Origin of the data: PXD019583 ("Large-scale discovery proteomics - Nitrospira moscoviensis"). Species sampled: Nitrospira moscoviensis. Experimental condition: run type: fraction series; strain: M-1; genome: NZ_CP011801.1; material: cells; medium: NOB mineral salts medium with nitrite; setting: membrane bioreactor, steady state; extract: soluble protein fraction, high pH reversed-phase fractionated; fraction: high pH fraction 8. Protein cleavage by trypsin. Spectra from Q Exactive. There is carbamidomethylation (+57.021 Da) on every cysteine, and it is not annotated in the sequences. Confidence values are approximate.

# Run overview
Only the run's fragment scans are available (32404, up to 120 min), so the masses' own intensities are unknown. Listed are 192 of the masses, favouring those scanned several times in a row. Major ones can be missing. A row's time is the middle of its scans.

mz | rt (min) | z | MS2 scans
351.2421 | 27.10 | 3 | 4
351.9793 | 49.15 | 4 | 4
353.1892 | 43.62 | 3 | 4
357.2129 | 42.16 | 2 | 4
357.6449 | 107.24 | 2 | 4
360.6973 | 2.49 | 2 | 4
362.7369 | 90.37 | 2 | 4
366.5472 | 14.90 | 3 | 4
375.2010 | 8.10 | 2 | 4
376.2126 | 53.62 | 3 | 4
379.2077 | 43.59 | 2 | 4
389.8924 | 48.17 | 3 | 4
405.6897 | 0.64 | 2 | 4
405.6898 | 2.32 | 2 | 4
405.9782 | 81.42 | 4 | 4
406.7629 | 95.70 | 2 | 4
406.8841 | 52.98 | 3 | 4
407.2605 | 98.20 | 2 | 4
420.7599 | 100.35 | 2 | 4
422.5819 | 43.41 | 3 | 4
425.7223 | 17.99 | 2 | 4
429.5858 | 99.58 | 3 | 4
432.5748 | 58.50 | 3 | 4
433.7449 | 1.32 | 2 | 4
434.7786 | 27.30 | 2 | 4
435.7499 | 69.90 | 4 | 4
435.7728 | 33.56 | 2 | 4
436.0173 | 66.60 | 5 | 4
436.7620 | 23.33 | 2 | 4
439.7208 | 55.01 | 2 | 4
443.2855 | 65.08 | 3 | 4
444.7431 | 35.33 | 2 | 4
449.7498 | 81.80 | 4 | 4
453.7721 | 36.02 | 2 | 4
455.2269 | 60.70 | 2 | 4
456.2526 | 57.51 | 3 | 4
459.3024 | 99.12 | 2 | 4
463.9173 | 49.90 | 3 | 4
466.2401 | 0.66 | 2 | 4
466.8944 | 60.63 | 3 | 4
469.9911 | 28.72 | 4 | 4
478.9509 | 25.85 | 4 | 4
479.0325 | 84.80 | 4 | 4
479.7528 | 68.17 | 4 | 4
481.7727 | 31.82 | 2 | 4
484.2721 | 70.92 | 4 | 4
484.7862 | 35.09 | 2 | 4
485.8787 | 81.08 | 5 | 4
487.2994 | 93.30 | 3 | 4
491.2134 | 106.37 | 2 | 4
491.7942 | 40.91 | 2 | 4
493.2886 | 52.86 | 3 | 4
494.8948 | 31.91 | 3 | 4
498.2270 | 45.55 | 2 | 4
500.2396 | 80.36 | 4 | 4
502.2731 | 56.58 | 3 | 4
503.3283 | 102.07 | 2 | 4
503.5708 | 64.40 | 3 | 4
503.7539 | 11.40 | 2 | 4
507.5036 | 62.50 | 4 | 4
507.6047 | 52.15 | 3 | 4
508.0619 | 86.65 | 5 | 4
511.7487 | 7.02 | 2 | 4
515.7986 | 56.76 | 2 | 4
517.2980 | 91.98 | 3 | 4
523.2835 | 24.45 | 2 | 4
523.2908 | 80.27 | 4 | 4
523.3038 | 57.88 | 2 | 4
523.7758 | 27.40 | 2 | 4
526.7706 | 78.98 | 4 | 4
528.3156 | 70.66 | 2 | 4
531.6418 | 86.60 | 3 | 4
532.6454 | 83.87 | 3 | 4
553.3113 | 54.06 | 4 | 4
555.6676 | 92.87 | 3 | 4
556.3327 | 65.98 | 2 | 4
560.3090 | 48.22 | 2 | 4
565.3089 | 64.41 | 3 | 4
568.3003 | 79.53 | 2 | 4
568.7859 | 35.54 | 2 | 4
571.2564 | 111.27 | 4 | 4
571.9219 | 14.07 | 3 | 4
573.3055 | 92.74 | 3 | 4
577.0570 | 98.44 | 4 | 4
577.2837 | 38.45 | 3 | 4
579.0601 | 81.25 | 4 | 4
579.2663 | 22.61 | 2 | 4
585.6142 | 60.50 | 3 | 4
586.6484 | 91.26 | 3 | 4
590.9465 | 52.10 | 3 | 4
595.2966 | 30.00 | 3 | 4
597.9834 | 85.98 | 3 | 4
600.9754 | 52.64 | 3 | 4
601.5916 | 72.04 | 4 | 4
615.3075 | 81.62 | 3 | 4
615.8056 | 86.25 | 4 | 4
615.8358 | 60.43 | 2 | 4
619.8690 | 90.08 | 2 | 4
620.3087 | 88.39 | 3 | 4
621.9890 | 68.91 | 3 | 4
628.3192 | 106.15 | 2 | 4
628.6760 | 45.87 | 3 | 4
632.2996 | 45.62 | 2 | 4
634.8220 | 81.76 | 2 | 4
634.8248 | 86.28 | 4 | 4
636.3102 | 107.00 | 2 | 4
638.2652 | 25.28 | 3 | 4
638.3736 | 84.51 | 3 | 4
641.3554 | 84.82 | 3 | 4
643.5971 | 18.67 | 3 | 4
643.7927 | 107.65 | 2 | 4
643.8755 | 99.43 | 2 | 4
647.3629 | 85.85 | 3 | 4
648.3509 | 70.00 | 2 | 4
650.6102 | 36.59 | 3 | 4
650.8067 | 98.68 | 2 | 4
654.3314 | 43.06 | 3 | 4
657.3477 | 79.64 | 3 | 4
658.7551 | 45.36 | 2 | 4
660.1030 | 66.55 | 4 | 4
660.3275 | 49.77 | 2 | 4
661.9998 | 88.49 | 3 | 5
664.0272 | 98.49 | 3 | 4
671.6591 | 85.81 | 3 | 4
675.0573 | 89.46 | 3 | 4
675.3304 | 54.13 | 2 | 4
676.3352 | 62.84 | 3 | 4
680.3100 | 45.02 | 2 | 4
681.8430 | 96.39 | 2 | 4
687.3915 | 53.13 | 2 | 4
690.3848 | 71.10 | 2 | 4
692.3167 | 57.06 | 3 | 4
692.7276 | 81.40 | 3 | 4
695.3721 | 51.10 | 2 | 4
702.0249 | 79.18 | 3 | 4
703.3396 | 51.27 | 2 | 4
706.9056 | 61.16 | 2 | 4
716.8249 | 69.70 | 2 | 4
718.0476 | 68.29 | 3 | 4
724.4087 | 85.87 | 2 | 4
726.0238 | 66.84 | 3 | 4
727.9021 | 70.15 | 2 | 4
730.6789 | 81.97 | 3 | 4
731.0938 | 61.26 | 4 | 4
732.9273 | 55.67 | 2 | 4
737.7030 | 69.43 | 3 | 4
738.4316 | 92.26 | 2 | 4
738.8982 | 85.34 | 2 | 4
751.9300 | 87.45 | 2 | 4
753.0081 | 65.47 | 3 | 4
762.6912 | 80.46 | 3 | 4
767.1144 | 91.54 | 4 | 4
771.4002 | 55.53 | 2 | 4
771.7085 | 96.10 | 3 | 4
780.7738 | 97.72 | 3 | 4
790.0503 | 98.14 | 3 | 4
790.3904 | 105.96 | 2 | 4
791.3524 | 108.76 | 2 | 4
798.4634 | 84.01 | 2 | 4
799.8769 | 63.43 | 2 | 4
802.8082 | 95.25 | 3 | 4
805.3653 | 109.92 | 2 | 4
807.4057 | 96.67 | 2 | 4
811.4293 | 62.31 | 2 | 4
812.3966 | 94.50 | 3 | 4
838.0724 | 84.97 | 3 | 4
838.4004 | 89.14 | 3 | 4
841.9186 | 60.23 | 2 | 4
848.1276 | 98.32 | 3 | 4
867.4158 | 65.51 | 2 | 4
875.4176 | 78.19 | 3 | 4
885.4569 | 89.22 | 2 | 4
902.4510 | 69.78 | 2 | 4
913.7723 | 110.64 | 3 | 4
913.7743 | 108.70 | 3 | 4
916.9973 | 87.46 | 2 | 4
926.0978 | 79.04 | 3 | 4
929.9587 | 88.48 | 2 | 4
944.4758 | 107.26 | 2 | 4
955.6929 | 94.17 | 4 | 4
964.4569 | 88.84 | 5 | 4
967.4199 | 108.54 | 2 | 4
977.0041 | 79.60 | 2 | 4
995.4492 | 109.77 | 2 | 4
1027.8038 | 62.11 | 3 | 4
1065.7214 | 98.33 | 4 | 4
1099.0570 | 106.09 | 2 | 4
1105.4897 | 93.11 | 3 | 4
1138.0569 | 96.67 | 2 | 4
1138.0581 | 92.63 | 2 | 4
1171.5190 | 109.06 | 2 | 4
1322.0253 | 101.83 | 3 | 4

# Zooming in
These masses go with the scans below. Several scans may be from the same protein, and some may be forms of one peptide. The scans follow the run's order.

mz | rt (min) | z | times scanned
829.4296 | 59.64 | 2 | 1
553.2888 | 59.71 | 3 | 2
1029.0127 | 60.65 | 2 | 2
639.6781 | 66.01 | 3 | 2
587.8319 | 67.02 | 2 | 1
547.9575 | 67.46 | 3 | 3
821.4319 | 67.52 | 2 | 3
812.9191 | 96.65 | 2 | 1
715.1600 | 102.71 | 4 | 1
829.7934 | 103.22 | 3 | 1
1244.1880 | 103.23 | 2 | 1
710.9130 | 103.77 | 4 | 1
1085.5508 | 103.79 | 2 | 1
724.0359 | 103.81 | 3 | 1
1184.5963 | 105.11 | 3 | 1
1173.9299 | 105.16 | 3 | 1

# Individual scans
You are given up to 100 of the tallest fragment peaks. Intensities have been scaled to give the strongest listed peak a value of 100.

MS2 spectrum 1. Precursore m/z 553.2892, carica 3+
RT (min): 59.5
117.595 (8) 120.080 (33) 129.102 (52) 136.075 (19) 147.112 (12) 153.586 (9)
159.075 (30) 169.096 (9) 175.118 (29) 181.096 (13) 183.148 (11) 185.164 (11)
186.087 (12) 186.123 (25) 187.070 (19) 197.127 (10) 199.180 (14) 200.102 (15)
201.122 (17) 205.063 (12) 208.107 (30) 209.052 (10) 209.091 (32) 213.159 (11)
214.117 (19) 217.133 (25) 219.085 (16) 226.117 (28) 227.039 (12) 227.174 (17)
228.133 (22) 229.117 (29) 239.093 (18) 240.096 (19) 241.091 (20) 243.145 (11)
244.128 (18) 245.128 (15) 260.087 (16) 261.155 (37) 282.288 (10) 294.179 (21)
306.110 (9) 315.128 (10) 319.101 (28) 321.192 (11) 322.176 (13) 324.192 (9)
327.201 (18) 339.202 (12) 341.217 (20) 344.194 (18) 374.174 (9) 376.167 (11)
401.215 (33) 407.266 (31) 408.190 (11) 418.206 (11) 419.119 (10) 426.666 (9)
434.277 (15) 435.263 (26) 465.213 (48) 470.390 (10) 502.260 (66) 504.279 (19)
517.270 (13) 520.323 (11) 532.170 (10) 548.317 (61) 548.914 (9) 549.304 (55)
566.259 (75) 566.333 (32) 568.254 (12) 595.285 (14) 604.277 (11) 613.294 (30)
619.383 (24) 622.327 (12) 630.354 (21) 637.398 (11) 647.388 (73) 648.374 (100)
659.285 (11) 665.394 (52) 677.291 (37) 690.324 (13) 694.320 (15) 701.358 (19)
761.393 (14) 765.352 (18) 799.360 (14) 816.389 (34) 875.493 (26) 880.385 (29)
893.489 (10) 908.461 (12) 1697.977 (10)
Proposed sequence: QPILNVLDAQTGM[Oxidation]NK [firm]
Fragment assignments:
129.102	y1-H2O
147.112	y1
159.075	TG internal
185.164	VL-CO internal
186.123	NV-CO internal
187.070	DA internal
199.180	IL-CO internal
200.102	AQ internal
201.122	LD-CO internal
205.063	GM[Oxidation] internal
208.107	b2-H2O
209.091	b2-NH3
213.159	VL internal
214.117	NV internal
226.117	b2
227.174	IL internal
228.133	LN internal
229.117	LD internal
243.145	y2-H2O
244.128	y2-NH3
261.155	y2
306.110	TGM[Oxidation] internal
315.128	DAQ internal
321.192	b3-H2O
322.176	b3-NH3
327.201	LNV internal
339.202	b3
341.217	ILN internal
344.194	y3-CH4SO
374.174	y7-H2O++
401.215	y4-CH4SO
408.190	y3
434.277	b4-H2O
435.263	b4-NH3
465.213	y4
502.260	y5-CH4SO
548.317	b5-H2O
549.304	b5-NH3
566.259	y5
566.333	b5
595.285	y11-NH3++
637.398	a6
647.388	b6-H2O
648.374	b6-NH3
665.394	b6
677.291	y6-NH3
694.320	y6
701.358	y7-CH4SO
765.352	y7
875.493	b8-H2O
880.385	y8

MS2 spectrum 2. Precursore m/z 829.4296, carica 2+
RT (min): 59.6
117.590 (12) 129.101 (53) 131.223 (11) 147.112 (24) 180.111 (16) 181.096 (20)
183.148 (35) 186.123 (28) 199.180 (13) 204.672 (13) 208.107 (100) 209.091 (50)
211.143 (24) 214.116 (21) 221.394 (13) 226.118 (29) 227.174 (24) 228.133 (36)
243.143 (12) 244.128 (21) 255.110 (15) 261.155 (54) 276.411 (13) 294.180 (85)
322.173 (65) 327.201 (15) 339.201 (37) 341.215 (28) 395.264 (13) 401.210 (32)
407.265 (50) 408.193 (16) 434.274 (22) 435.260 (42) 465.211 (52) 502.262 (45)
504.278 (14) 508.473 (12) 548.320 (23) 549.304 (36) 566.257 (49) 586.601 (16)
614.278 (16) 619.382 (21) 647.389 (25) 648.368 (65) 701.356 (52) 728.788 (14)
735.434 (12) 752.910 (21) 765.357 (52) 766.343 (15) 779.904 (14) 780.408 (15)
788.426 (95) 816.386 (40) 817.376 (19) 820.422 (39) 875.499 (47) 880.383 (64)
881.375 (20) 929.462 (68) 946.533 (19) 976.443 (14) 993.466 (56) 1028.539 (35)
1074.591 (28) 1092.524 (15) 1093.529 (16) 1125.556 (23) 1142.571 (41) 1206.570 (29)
Same neutral mass as scan 1, in a different charge state and at about the same time. Recurring here: scan 1's b3, y1, y2, y3, y4, y5, y7 and y8.
Proposed sequence: QPILNVLDAQTGM[Oxidation]NK [firm]
Fragment assignments:
129.101	y1-H2O
147.112	y1
183.148	PI-CO internal
186.123	NV-CO internal
199.180	IL-CO internal
208.107	b2-H2O
209.091	b2-NH3
211.143	PI internal
214.116	NV internal
226.118	b2
227.174	IL internal
228.133	LN internal
243.143	y2-H2O
244.128	y2-NH3
261.155	y2
322.173	b3-NH3
327.201	LNV internal
339.201	b3
341.215	ILN internal
401.210	y4-CH4SO
408.193	y3
434.274	b4-H2O
435.260	b4-NH3
465.211	y4
502.262	y5-CH4SO
548.320	b5-H2O
549.304	b5-NH3
566.257	y5
647.389	b6-H2O
648.368	b6-NH3
701.356	y7-CH4SO
765.357	y7
816.386	y8-CH4SO
820.422	prec-H2O++
875.499	b8-H2O
880.383	y8
929.462	y9-CH4SO
946.533	b9-H2O
976.443	y9-NH3
993.466	y9
1028.539	y10-CH4SO
1074.591	b10-H2O
1092.524	y10
1093.529	y10 iso1
1142.571	y11-CH4SO
1206.570	y11

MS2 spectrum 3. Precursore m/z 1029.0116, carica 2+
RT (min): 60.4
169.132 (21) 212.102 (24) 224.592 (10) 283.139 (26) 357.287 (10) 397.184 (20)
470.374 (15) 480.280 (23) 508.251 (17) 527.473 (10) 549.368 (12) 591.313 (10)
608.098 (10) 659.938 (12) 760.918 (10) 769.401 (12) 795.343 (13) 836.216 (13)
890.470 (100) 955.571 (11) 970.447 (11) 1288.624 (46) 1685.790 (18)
Proposed sequence: LMKPNANPWDPNAQGYLK [tentative]
Fragment assignments:
212.102	PN internal
283.139	PNA internal
397.184	PNAN internal
480.280	y4
591.313	y5-NH3
769.401	b7
890.470	y8
1288.624	y11

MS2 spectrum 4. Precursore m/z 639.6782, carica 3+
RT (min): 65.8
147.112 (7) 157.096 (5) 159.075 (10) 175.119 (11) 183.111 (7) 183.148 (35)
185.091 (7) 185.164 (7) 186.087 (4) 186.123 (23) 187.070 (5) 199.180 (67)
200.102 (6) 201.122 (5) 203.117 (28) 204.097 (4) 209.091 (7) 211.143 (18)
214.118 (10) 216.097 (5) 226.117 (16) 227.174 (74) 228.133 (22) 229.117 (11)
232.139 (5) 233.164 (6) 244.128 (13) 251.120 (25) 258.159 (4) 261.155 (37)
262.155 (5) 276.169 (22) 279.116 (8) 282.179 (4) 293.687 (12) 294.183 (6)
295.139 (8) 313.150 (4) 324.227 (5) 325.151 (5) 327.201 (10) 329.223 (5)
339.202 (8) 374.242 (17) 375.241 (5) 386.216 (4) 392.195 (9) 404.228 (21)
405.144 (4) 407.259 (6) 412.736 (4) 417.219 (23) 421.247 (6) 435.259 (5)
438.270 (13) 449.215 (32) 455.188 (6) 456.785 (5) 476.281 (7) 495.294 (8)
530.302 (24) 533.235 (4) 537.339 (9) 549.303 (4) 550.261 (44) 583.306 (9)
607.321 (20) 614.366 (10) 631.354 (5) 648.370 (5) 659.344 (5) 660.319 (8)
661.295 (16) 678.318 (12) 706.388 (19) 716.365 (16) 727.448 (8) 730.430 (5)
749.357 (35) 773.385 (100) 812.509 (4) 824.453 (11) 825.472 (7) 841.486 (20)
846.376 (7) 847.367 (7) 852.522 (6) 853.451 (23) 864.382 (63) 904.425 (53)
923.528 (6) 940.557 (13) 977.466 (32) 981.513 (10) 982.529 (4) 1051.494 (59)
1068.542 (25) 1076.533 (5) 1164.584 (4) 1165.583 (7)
Proposed sequence: FKQPILNVLDAQTGMNK [firm]
Fragment assignments:
147.112	y1
244.128	y2-NH3
258.159	b2-H2O
261.155	y2
276.169	b2
324.227	PIL internal
327.201	LNV internal
339.202	QPI internal
386.216	b3-H2O
392.195	y3
404.228	b3
412.736	b7-NH3++
421.247	b7++
438.270	PILN internal
449.215	y4
533.235	y5-NH3
537.339	PILNV internal
550.261	y5
614.366	b5
661.295	y6-NH3
678.318	y6
727.448	b6
749.357	y7
824.453	b7-NH3
841.486	b7
846.376	y8-H2O
847.367	y8-NH3
864.382	y8
923.528	b8-NH3
940.557	b8
977.466	y9
1076.533	y10

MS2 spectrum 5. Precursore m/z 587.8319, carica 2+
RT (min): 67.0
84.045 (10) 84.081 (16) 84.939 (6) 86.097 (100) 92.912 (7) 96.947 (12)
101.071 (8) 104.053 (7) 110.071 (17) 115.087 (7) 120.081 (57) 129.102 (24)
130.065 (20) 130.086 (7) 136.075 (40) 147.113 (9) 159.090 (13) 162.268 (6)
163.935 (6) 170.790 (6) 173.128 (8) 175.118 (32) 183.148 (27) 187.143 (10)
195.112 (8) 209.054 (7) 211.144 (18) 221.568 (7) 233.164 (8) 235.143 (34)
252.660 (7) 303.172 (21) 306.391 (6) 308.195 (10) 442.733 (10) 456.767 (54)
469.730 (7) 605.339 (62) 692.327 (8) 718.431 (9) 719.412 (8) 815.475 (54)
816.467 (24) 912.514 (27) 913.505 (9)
Proposed sequence: VYPPIPFSVR [firm]
Fragment assignments:
86.097	imm L/I
120.081	imm F
136.075	imm Y
175.118	y1
183.148	PI-CO internal
195.112	PP internal
211.144	PI internal
235.143	a2
303.172	y5++
308.195	PPI internal
456.767	y8++
605.339	y5
815.475	y7

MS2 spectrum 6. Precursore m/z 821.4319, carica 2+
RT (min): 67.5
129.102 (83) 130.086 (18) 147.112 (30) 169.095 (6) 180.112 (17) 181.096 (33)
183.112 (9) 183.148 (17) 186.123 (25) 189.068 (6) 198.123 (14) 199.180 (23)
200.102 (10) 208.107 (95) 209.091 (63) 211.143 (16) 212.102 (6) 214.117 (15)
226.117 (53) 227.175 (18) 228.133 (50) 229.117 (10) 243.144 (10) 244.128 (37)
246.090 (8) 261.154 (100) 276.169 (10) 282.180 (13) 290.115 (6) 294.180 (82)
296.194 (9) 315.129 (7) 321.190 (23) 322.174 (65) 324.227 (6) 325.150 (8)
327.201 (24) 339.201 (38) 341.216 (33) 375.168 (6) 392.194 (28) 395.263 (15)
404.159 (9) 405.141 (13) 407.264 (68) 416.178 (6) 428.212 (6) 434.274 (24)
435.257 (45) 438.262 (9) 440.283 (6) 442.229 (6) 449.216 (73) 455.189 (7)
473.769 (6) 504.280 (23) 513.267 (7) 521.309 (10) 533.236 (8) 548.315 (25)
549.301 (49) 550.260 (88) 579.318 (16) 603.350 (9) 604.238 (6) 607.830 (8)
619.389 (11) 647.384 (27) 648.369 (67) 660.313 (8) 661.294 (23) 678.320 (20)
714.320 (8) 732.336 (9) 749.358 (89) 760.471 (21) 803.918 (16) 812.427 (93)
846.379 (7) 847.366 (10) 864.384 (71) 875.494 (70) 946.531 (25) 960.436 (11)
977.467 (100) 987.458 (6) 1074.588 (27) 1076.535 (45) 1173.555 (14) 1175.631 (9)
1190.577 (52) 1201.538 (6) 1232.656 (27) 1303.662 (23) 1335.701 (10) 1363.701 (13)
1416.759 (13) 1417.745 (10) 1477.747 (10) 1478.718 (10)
Against scan 2, the neutral mass is about 16.00 Da lighter. Recurring here: that scan's b2, b3, y1 and y2. Shifted by that mass: scan 2's y3 to 392.194, y4 to 449.216, y5 to 550.260, y7 to 749.358, y8 to 864.384.
Proposed sequence: QPILNVLDAQTGMNK [firm]
Fragment assignments:
129.102	y1-H2O
130.086	y1-NH3
147.112	y1
183.148	PI-CO internal
186.123	NV-CO internal
189.068	GM internal
198.123	a2
199.180	IL-CO internal
200.102	AQ internal
208.107	b2-H2O
209.091	b2-NH3
211.143	PI internal
214.117	NV internal
226.117	b2
227.175	IL internal
228.133	LN internal
229.117	LD internal
243.144	y2-H2O
244.128	y2-NH3
246.090	MN internal
261.154	y2
290.115	TGM internal
315.129	DAQ internal
321.190	b3-H2O
322.174	b3-NH3
324.227	PIL internal
327.201	LNV internal
339.201	b3
341.216	ILN internal
375.168	y3-NH3
392.194	y3
404.159	TGMN internal
416.178	DAQT internal
428.212	LDAQ internal
434.274	b4-H2O
435.257	b4-NH3
440.283	ILNV internal
442.229	NVLD internal
449.216	y4
533.236	y5-NH3
548.315	b5-H2O
549.301	b5-NH3
550.260	y5
647.384	b6-H2O
648.369	b6-NH3
660.313	y6-H2O
661.294	y6-NH3
678.320	y6
732.336	y7-NH3
749.358	y7
760.471	b7-H2O
812.427	prec-H2O++
846.379	y8-H2O
864.384	y8
875.494	b8-H2O
946.531	b9-H2O
960.436	y9-NH3
977.467	y9
1074.588	b10-H2O
1076.535	y10
1173.555	y11-NH3
1175.631	b11-H2O
1190.577	y11
1232.656	b12-H2O
1303.662	y12
1363.701	b13-H2O
1477.747	b14-H2O
1478.718	b14-NH3

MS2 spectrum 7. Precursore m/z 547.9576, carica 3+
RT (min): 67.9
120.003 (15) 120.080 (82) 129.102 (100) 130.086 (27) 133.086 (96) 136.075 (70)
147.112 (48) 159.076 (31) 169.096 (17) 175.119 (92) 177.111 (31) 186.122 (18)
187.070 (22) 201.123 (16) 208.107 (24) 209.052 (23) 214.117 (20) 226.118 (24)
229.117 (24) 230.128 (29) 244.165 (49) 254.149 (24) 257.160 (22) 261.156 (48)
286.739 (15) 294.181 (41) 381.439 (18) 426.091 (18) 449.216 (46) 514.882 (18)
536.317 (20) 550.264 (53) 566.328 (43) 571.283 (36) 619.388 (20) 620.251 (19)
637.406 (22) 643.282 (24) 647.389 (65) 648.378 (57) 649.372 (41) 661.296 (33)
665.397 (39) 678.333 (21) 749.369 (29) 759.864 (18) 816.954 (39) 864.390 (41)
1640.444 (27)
The same neutral mass as scan 6, in a different charge state and at about the same time. Shared peaks include that scan's b2, y1, y2, y4, y5, y6, y7 and y8.
Proposed sequence: QPILNVLDAQTGMNK [firm]
Fragment assignments:
129.102	y1-H2O
130.086	y1-NH3
147.112	y1
208.107	b2-H2O
226.118	b2
261.156	y2
449.216	y4
550.264	y5
566.328	b5
637.406	a6
647.389	b6-H2O
648.378	b6-NH3
661.296	y6-NH3
665.397	b6
678.333	y6
749.369	y7
864.390	y8

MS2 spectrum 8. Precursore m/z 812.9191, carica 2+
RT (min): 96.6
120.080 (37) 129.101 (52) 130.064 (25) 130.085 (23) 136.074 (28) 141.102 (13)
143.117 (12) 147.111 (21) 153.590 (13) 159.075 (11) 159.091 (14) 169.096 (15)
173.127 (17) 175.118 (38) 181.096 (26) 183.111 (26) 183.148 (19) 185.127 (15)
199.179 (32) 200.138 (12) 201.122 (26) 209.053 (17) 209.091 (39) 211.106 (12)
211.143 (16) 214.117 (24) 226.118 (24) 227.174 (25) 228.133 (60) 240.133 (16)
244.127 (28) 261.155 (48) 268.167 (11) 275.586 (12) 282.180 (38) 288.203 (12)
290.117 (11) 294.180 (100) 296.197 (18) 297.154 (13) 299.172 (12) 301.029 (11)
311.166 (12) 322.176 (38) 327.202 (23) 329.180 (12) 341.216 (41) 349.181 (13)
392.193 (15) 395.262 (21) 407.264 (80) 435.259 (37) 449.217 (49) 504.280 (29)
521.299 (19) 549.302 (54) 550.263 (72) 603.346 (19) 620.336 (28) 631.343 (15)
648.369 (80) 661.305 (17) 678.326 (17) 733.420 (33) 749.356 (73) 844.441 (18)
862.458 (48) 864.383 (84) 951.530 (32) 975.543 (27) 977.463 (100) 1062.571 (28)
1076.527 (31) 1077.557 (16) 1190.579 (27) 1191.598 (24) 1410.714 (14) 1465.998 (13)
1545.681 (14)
Compared with scan 6, this peptide measures about 17.03 Da lighter. Shared peaks include that scan's y4, y5, y6, y7, y8, y9, y10 and y11. Moved by the same mass: that scan's b2 to 209.091, b3 to 322.176.
Proposed sequence: [Gln->pyro-Glu]-QPILNVLDAQTGMNK [firm]
Fragment assignments:
129.101	y1-H2O
130.085	y1-NH3
147.111	y1
159.075	TG internal
181.096	a2
183.148	PI-CO internal
199.179	IL-CO internal
200.138	LN-CO internal
209.091	b2
211.143	PI internal
214.117	NV internal
227.174	IL internal
228.133	LN internal
244.127	y2-NH3
261.155	y2
290.117	TGM internal
294.180	a3
322.176	b3
327.202	LNV internal
341.216	ILN internal
392.193	y3
407.264	a4
435.259	b4
449.217	y4
549.302	b5
550.263	y5
631.343	b6-NH3
648.369	b6
661.305	y6-NH3
678.326	y6
749.356	y7
864.383	y8
977.463	y9
1076.527	y10
1190.579	y11
Probable co-eluting peptide: ISIGALTHSAPAAALSLELTAVSSR, 3+, precursor 812.78. Ions: y1 175.118, b2 201.122, y3 349.181, y6 620.336, y7 733.420, y8 862.458, y9 975.543, y10 1062.571

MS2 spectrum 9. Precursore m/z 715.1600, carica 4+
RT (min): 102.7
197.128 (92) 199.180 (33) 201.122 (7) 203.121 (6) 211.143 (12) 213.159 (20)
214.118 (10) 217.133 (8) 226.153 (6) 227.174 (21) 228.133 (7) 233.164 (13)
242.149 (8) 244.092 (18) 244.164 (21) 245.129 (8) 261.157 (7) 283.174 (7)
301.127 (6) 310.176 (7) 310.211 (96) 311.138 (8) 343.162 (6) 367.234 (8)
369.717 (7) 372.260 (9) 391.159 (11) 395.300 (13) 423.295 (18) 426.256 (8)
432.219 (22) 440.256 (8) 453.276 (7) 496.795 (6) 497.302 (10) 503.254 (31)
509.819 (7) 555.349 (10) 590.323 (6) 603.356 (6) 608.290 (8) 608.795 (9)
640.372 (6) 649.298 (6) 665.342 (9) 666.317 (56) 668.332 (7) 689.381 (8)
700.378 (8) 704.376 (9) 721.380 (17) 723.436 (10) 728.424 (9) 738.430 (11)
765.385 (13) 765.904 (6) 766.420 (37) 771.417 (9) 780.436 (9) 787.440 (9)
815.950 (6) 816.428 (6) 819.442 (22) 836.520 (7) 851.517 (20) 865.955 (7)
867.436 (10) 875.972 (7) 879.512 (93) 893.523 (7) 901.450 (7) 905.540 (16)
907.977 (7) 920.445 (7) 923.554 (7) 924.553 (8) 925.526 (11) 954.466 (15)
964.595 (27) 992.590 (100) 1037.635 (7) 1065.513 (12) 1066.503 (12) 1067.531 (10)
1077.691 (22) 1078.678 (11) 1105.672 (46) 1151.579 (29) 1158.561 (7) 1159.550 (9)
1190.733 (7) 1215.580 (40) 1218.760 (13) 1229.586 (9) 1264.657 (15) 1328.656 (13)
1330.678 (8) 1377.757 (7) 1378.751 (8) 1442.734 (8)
Proposed sequence: VLRYAYLILLPVLIGGFSYNAM[Oxidation]KPK with an M+2 precursor [firm]
Fragment assignments:
213.159	b2
226.153	y2-H2O
228.133	IGG internal
244.164	y2
310.211	LPV internal
372.260	y3
423.295	LLPV internal
440.256	b7++
496.795	b8++
590.323	y5
603.356	b5
608.290	y11++
608.795	y11++ iso1
640.372	y6-CH4SO
689.381	y13-CH4SO++
704.376	y6
721.380	y13++
738.430	a6
766.420	b6
787.440	y15-CH4SO++
819.442	y15++
867.436	y7
875.972	y16++
879.512	b7
954.466	y8
964.595	a8
992.590	b8
1105.672	b9
1151.579	y11-CH4SO
1158.561	y10
1215.580	y11
1218.760	b10
1264.657	y12-CH4SO
1328.656	y12

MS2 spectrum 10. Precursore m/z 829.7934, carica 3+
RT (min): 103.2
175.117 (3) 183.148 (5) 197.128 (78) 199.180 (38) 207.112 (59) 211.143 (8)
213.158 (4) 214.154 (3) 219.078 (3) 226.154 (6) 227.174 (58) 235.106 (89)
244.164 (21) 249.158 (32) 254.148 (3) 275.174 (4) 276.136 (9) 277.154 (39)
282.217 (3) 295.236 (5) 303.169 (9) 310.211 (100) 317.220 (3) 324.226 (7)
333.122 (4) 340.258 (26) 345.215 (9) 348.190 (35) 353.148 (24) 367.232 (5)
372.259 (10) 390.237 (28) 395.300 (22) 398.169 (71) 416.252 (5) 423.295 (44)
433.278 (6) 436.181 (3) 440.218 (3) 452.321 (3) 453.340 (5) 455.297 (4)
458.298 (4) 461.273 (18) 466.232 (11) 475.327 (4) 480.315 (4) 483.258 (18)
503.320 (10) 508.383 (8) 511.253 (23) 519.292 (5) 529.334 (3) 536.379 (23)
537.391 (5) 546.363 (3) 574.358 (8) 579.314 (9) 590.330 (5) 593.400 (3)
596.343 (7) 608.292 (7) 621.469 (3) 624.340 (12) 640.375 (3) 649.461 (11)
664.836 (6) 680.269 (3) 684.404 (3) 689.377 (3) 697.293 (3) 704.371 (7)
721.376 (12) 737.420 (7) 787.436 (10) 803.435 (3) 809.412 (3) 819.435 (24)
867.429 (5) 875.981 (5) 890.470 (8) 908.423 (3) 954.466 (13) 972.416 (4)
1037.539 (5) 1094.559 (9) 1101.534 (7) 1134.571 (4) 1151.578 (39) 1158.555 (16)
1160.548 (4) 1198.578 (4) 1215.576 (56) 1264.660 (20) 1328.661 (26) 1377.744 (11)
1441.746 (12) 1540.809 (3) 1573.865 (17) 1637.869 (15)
Proposed sequence: YAYLILLPVLIGGFSYNAM[Oxidation]KPK [firm]
Fragment assignments:
207.112	a2
226.154	y2-H2O
235.106	b2
244.164	y2
310.211	LPV internal
324.226	LLP internal
333.122	NAM[Oxidation] internal
340.258	LIL internal
348.190	AYL internal
372.259	y3
390.237	YLI internal
398.169	b3
423.295	LLPV internal
436.181	SYNA internal
453.340	LILL internal
455.297	y4-CH4SO
461.273	AYLI internal
480.315	PVLIG internal
483.258	a4
503.320	YLIL internal
511.253	b4
519.292	y4
590.330	y5
596.343	a5
608.292	y11++
624.340	b5
640.375	y6-CH4SO
664.836	y12++
689.377	y13-CH4SO++
704.371	y6
721.376	y13++
737.420	b6
787.436	y15-CH4SO++
803.435	y7-CH4SO
819.435	y15++
867.429	y7
875.981	y16++
890.470	y8-CH4SO
954.466	y8
1037.539	y9-CH4SO
1094.559	y10-CH4SO
1101.534	y9
1151.578	y11-CH4SO
1158.555	y10
1215.576	y11
1264.660	y12-CH4SO
1328.661	y12
1377.744	y13-CH4SO
1441.746	y13
1540.809	y14
1573.865	y15-CH4SO
1637.869	y15

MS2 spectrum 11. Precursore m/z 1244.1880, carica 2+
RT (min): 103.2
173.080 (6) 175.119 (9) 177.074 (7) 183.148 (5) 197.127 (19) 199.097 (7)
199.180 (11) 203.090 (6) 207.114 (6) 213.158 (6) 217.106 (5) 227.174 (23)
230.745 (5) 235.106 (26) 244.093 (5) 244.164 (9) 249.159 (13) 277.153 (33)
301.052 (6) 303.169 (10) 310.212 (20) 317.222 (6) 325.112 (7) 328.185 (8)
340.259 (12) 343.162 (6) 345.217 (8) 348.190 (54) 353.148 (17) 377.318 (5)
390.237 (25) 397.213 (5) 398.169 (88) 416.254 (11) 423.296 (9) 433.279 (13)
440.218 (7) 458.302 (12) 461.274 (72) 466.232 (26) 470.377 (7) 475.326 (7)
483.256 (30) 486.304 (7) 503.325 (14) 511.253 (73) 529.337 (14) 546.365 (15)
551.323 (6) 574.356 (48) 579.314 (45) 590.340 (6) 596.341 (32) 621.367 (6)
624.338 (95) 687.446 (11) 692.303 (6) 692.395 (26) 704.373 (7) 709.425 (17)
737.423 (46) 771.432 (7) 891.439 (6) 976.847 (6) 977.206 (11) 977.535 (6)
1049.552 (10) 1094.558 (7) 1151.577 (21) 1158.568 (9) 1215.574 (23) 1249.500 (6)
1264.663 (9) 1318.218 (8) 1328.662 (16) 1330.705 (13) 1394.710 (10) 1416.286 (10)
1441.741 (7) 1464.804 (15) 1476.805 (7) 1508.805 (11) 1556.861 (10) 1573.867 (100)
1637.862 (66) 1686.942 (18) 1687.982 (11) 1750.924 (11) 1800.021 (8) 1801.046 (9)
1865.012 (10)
The same neutral mass as scan 10, in a different charge state and at about the same time. Shared peaks include that scan's b6, y2, y6, y10, y11, y12, y13 and y15.
Proposed sequence: YAYLILLPVLIGGFSYNAM[Oxidation]KPK [firm]
Fragment assignments:
207.114	a2
235.106	b2
244.164	y2
310.212	LPV internal
340.259	LIL internal
348.190	AYL internal
390.237	YLI internal
398.169	b3
423.296	LLPV internal
461.274	AYLI internal
483.256	a4
511.253	b4
596.341	a5
624.338	b5
704.373	y6
709.425	a6
737.423	b6
1094.558	y10-CH4SO
1151.577	y11-CH4SO
1158.568	y10
1215.574	y11
1264.663	y12-CH4SO
1328.662	y12
1441.741	y13
1476.805	y14-CH4SO
1573.867	y15-CH4SO
1637.862	y15
1686.942	y16-CH4SO
1750.924	y16

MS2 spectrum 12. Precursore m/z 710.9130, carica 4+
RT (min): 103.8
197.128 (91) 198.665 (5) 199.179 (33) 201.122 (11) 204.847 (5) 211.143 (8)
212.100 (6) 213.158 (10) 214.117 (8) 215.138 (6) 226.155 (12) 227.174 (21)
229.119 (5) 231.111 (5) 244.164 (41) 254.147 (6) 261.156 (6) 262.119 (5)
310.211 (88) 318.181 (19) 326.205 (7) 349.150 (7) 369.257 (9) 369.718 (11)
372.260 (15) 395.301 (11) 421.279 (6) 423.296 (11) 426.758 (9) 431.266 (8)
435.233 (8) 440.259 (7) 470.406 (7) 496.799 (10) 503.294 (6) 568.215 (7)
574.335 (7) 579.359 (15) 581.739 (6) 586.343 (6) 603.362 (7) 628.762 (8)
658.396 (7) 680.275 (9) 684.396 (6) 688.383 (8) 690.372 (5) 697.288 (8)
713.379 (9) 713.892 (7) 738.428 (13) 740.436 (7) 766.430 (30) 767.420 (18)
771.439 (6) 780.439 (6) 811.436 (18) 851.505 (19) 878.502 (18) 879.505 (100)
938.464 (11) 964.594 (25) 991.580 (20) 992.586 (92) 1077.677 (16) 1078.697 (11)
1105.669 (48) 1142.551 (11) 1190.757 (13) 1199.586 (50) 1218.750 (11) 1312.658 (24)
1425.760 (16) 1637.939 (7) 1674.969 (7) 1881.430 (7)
Proposed sequence: VLRYAYLILLPVLIGGFSYNAMKPK with an M+1 precursor [firm]
Fragment assignments:
197.128	PV internal
199.179	LI-CO internal
211.143	LP internal
213.158	b2
226.155	y2-H2O
227.174	LI internal
244.164	y2
262.119	GGF internal
310.211	LPV internal
349.150	YNA internal
369.257	b3
372.260	y3
423.296	LLPV internal
440.259	b7++
496.799	b8++
503.294	y4
574.335	y5
586.343	b5-NH3
603.362	b5
658.396	b11++
688.383	y6
713.379	y13++
738.428	a6
766.430	b6
811.436	y15++
851.505	a7
879.505	b7
938.464	y8
964.594	a8
992.586	b8
1077.677	a9
1105.669	b9
1142.551	y10
1190.757	a10
1199.586	y11
1218.750	b10
1312.658	y12
1425.760	y13

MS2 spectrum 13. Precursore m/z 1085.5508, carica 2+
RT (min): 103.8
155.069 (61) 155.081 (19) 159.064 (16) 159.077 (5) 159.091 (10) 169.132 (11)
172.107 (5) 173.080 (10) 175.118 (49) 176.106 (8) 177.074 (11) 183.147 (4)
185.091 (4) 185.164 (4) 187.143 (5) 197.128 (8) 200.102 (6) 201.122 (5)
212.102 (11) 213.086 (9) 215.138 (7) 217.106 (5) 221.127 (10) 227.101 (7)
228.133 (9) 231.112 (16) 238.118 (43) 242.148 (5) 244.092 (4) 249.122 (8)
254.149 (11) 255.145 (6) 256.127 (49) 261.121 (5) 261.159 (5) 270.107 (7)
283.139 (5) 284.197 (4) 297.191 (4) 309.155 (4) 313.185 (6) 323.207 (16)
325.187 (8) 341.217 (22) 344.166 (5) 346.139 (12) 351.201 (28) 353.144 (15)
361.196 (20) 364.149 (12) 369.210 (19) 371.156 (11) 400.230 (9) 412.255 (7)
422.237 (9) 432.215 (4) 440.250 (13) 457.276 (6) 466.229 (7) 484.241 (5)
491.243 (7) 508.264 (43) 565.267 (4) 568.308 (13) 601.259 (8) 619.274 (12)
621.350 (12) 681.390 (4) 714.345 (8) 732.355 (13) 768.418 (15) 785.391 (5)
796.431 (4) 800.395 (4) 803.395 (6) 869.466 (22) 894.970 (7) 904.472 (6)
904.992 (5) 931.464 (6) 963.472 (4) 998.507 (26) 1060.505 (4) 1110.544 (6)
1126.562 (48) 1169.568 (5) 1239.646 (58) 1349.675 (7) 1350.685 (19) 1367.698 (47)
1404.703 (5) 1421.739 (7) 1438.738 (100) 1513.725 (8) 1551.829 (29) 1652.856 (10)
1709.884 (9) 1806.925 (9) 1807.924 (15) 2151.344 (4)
Proposed sequence: FTDPGTIAQLQETFIFWR [firm]
Fragment assignments:
155.081	PG internal
159.077	GT internal
159.091	imm W
172.107	AQ-CO internal
175.118	y1
185.091	DP-CO internal
187.143	TI-CO internal
197.128	TI-H2O internal
200.102	AQ internal
213.086	DP internal
215.138	TI internal
221.127	a2
231.112	b2-H2O
238.118	PGT-H2O internal
242.148	QL internal
249.122	b2
256.127	PGT internal
261.159	FI internal
270.107	DPG internal
313.185	IAQ internal
344.166	y2-NH3
346.139	b3-H2O
361.196	y2
364.149	b3
369.210	PGTI internal
371.156	TDPG internal
440.250	PGTIA internal
491.243	y3-NH3
508.264	y3
568.308	PGTIAQ internal
601.259	b6-H2O
619.274	b6
621.350	y4
714.345	b7-H2O
732.355	b7
768.418	y5
785.391	b8-H2O
803.395	b8
869.466	y6
894.970	y15-H2O++
931.464	b9
998.507	y7
1126.562	y8
1239.646	y9
1349.675	y10-H2O
1350.685	y10-NH3
1367.698	y10
1438.738	y11
1551.829	y12
1652.856	y13
1709.884	y14
1806.925	y15
1807.924	y15 iso1

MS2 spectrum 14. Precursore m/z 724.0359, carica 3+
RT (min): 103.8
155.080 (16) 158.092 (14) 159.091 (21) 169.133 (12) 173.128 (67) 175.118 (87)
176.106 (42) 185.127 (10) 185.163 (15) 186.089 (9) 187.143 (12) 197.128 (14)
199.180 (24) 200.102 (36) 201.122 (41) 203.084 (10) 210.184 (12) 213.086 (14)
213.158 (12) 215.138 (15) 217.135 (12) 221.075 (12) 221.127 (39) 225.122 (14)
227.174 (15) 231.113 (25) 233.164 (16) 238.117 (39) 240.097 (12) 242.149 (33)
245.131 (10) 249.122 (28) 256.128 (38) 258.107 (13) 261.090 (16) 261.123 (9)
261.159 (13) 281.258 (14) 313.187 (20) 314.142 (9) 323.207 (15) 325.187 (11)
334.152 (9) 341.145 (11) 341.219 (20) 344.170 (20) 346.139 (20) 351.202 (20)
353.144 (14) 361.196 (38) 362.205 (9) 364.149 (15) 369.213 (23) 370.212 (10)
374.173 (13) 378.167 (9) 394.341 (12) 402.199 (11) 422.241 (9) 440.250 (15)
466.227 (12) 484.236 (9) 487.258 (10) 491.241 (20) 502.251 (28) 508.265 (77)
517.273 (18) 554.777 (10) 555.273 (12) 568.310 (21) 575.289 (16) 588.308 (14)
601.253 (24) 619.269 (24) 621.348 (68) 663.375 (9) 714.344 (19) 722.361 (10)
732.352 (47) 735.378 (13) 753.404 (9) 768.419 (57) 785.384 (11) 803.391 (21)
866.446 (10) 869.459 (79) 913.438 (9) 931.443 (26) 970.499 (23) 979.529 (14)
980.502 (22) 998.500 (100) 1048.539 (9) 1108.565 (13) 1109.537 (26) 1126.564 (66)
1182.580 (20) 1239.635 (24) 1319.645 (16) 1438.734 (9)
The same neutral mass as scan 13, in a different charge state and at about the same time. Shared peaks include scan 13's y3, y4, y5, y6, y7, y8, y9 and y11.
Proposed sequence: FTDPGTIAQLQETFIFWR [firm]
Fragment assignments:
155.080	PG internal
158.092	y1-NH3
159.091	imm W
175.118	y1
185.127	IA internal
187.143	TI-CO internal
197.128	TI-H2O internal
200.102	AQ internal
213.086	DP internal
215.138	TI internal
221.127	a2
231.113	b2-H2O
233.164	FI-CO internal
238.117	PGT-H2O internal
240.097	QE-H2O internal
242.149	QL internal
249.122	b2
256.128	PGT internal
258.107	QE internal
261.159	FI internal
313.187	IAQ internal
334.152	FW internal
344.170	y2-NH3
346.139	b3-H2O
361.196	y2
362.205	TFI internal
364.149	b3
369.213	PGTI internal
378.167	ETF internal
440.250	PGTIA internal
491.241	y3-NH3
508.265	y3
554.777	y8-H2O++
555.273	y8-NH3++
568.310	PGTIAQ internal
601.253	b6-H2O
619.269	b6
621.348	y4
714.344	b7-H2O
732.352	b7
768.419	y5
785.384	b8-H2O
803.391	b8
869.459	y6
913.438	b9-H2O
931.443	b9
980.502	y7-H2O
998.500	y7
1108.565	y8-H2O
1109.537	y8-NH3
1126.564	y8
1239.635	y9
1438.734	y11

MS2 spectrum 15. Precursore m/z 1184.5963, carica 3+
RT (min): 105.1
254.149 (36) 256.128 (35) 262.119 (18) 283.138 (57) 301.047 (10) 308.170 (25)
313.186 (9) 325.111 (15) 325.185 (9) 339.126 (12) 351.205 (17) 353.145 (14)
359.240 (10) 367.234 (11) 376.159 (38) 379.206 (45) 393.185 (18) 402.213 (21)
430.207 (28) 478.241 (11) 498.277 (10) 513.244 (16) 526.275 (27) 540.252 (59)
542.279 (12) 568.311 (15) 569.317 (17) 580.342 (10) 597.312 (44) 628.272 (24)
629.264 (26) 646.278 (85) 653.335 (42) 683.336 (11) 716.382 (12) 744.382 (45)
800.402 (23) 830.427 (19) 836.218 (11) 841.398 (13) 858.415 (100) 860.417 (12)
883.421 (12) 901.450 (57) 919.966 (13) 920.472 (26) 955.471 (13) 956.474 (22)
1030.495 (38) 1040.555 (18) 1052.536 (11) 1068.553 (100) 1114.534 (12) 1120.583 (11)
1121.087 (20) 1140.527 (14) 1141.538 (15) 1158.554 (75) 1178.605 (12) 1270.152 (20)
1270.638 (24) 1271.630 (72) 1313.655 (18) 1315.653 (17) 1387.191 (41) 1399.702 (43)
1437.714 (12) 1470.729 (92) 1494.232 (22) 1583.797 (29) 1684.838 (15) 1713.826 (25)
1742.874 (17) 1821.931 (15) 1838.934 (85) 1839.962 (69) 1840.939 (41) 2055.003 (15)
Proposed sequence: GLHAFAFNPIPANFTDPGTIAQLQETFIFW[Dioxidation]R [good]
Fragment assignments:
256.128	PGT internal
262.119	y3-NH3++
283.138	PAN internal
308.170	b3
313.186	IAQ internal
325.185	NPI internal
376.159	y2-NH3
379.206	b4
393.185	y2
430.207	AFNP internal
478.241	b9++
498.277	a5
526.275	b5
540.252	y3
569.317	a6
597.312	b6
646.278	PANFTD internal
653.335	y4
716.382	a7
744.382	b7
800.402	y5
830.427	a8
841.398	b8-NH3
858.415	b8
901.450	y6
919.966	y15++
920.472	y15++ iso1
955.471	b9
1030.495	y7
1040.555	a10
1068.553	b10
1140.527	y8-H2O
1141.538	y8-NH3
1158.554	y8
1271.630	y9
1399.702	y10
1470.729	y11
1583.797	y12
1684.838	y13
1713.826	b16
1821.931	y15-NH3
1838.934	y15
2055.003	y17

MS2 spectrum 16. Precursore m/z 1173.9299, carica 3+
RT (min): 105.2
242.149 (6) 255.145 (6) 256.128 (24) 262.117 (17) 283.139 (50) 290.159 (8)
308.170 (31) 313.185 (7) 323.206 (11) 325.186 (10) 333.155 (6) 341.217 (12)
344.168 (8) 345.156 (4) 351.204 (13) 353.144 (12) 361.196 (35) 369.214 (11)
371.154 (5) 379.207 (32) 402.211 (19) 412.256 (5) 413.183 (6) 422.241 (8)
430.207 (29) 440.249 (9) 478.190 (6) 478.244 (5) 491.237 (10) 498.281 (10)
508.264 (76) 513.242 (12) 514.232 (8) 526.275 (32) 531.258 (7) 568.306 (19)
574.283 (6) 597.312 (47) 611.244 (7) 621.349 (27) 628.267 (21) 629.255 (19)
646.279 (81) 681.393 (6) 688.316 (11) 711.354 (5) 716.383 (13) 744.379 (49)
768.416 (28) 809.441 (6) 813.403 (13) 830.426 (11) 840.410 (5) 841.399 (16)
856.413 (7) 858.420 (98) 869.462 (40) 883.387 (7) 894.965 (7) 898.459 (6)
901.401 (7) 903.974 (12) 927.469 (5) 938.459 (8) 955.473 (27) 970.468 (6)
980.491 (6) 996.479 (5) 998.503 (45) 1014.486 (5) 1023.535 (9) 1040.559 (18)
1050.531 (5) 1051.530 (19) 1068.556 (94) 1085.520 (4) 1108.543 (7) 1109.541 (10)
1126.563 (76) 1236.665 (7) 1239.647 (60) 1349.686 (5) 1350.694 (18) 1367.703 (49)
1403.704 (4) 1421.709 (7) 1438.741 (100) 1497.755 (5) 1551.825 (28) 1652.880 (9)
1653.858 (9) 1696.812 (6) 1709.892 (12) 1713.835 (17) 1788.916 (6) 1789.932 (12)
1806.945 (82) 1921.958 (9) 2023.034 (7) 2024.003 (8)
Relative to scan 15, the neutral mass is about 32.00 Da lighter. Recurring here: that scan's b5, b6, b7, b8, b9, b9++, b10 and b16. Shifted by that mass: scan 15's y2 to 361.196, y3 to 508.264, y4 to 621.349, y5 to 768.416, y6 to 869.462.
Proposed sequence: GLHAFAFNPIPANFTDPGTIAQLQETFIFWR [firm]
Fragment assignments:
242.149	QL internal
256.128	PGT internal
262.117	FN internal
283.139	PAN internal
290.159	b3-H2O
308.170	b3
313.185	IAQ internal
325.186	NPI internal
333.155	AFN internal
344.168	y2-NH3
361.196	y2
369.214	PGTI internal
371.154	TDPG internal
379.207	b4
422.241	NPIP internal
430.207	AFNP internal
440.249	PGTIA internal
478.190	NFTD internal
478.244	b9++
491.237	y3-NH3
498.281	a5
508.264	y3
526.275	b5
531.258	PANFT internal
568.306	PGTIAQ internal
597.312	b6
621.349	y4
646.279	PANFTD internal
711.354	y11-NH3++
716.383	a7
744.379	b7
768.416	y5
830.426	a8
840.410	b8-H2O
841.399	b8-NH3
858.420	b8
869.462	y6
894.965	y15-H2O++
903.974	y15++
955.473	b9
980.491	y7-H2O
998.503	y7
1040.559	a10
1051.530	b10-NH3
1068.556	b10
1108.543	y8-H2O
1109.541	y8-NH3
1126.563	y8
1239.647	y9
1349.686	y10-H2O
1350.694	b13
1367.703	y10
1421.709	y11-NH3
1438.741	y11
1497.755	b14
1551.825	y12
1652.880	y13
1696.812	b16-NH3
1709.892	y14
1713.835	b16
1789.932	y15-NH3
1806.945	y15
1921.958	y16
2023.034	y17

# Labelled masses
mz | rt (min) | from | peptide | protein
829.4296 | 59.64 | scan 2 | QPILNVLDAQTGM[Oxidation]NK | Putative monohem cytochrome c (A0A0K2GGE8)
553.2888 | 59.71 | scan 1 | QPILNVLDAQTGM[Oxidation]NK | Putative monohem cytochrome c (A0A0K2GGE8)
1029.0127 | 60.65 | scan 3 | LMKPNANPWDPNAQGYLK (uncertain) | Putative monohem cytochrome c (A0A0K2GGE8), if the peptide is right
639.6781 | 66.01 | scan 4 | FKQPILNVLDAQTGMNK | Putative monohem cytochrome c (A0A0K2GGE8)
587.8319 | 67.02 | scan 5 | VYPPIPFSVR | Putative monohem cytochrome c (A0A0K2GGE8)
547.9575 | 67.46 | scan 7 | QPILNVLDAQTGMNK | Putative monohem cytochrome c (A0A0K2GGE8)
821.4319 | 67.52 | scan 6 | QPILNVLDAQTGMNK | Putative monohem cytochrome c (A0A0K2GGE8)
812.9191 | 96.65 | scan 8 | [Gln->pyro-Glu]-QPILNVLDAQTGMNK | Putative monohem cytochrome c (A0A0K2GGE8)
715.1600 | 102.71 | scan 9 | VLRYAYLILLPVLIGGFSYNAM[Oxidation]KPK with an M+2 precursor | Putative monohem cytochrome c (A0A0K2GGE8)
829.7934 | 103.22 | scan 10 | YAYLILLPVLIGGFSYNAM[Oxidation]KPK | Putative monohem cytochrome c (A0A0K2GGE8)
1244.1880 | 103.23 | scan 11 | YAYLILLPVLIGGFSYNAM[Oxidation]KPK | Putative monohem cytochrome c (A0A0K2GGE8)
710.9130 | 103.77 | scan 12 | VLRYAYLILLPVLIGGFSYNAMKPK with an M+1 precursor | Putative monohem cytochrome c (A0A0K2GGE8)
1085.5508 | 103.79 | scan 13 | FTDPGTIAQLQETFIFWR | Putative monohem cytochrome c (A0A0K2GGE8)
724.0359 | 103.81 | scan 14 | FTDPGTIAQLQETFIFWR | Putative monohem cytochrome c (A0A0K2GGE8)
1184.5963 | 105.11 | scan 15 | GLHAFAFNPIPANFTDPGTIAQLQETFIFW[Dioxidation]R | Putative monohem cytochrome c (A0A0K2GGE8)
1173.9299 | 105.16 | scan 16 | GLHAFAFNPIPANFTDPGTIAQLQETFIFWR | Putative monohem cytochrome c (A0A0K2GGE8)

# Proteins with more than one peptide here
- Scans 1, 2, 4, 5, 6, 7, 8, 9, 10, 11, 12, 13, 14, 15 and 16: 7 peptides of Putative monohem cytochrome c (NITMOv2_3641, A0A0K2GGE8). These scans cover residues 89-98, 123-164 and 265-295 of its 345 residues. Scan 3 may belong here too.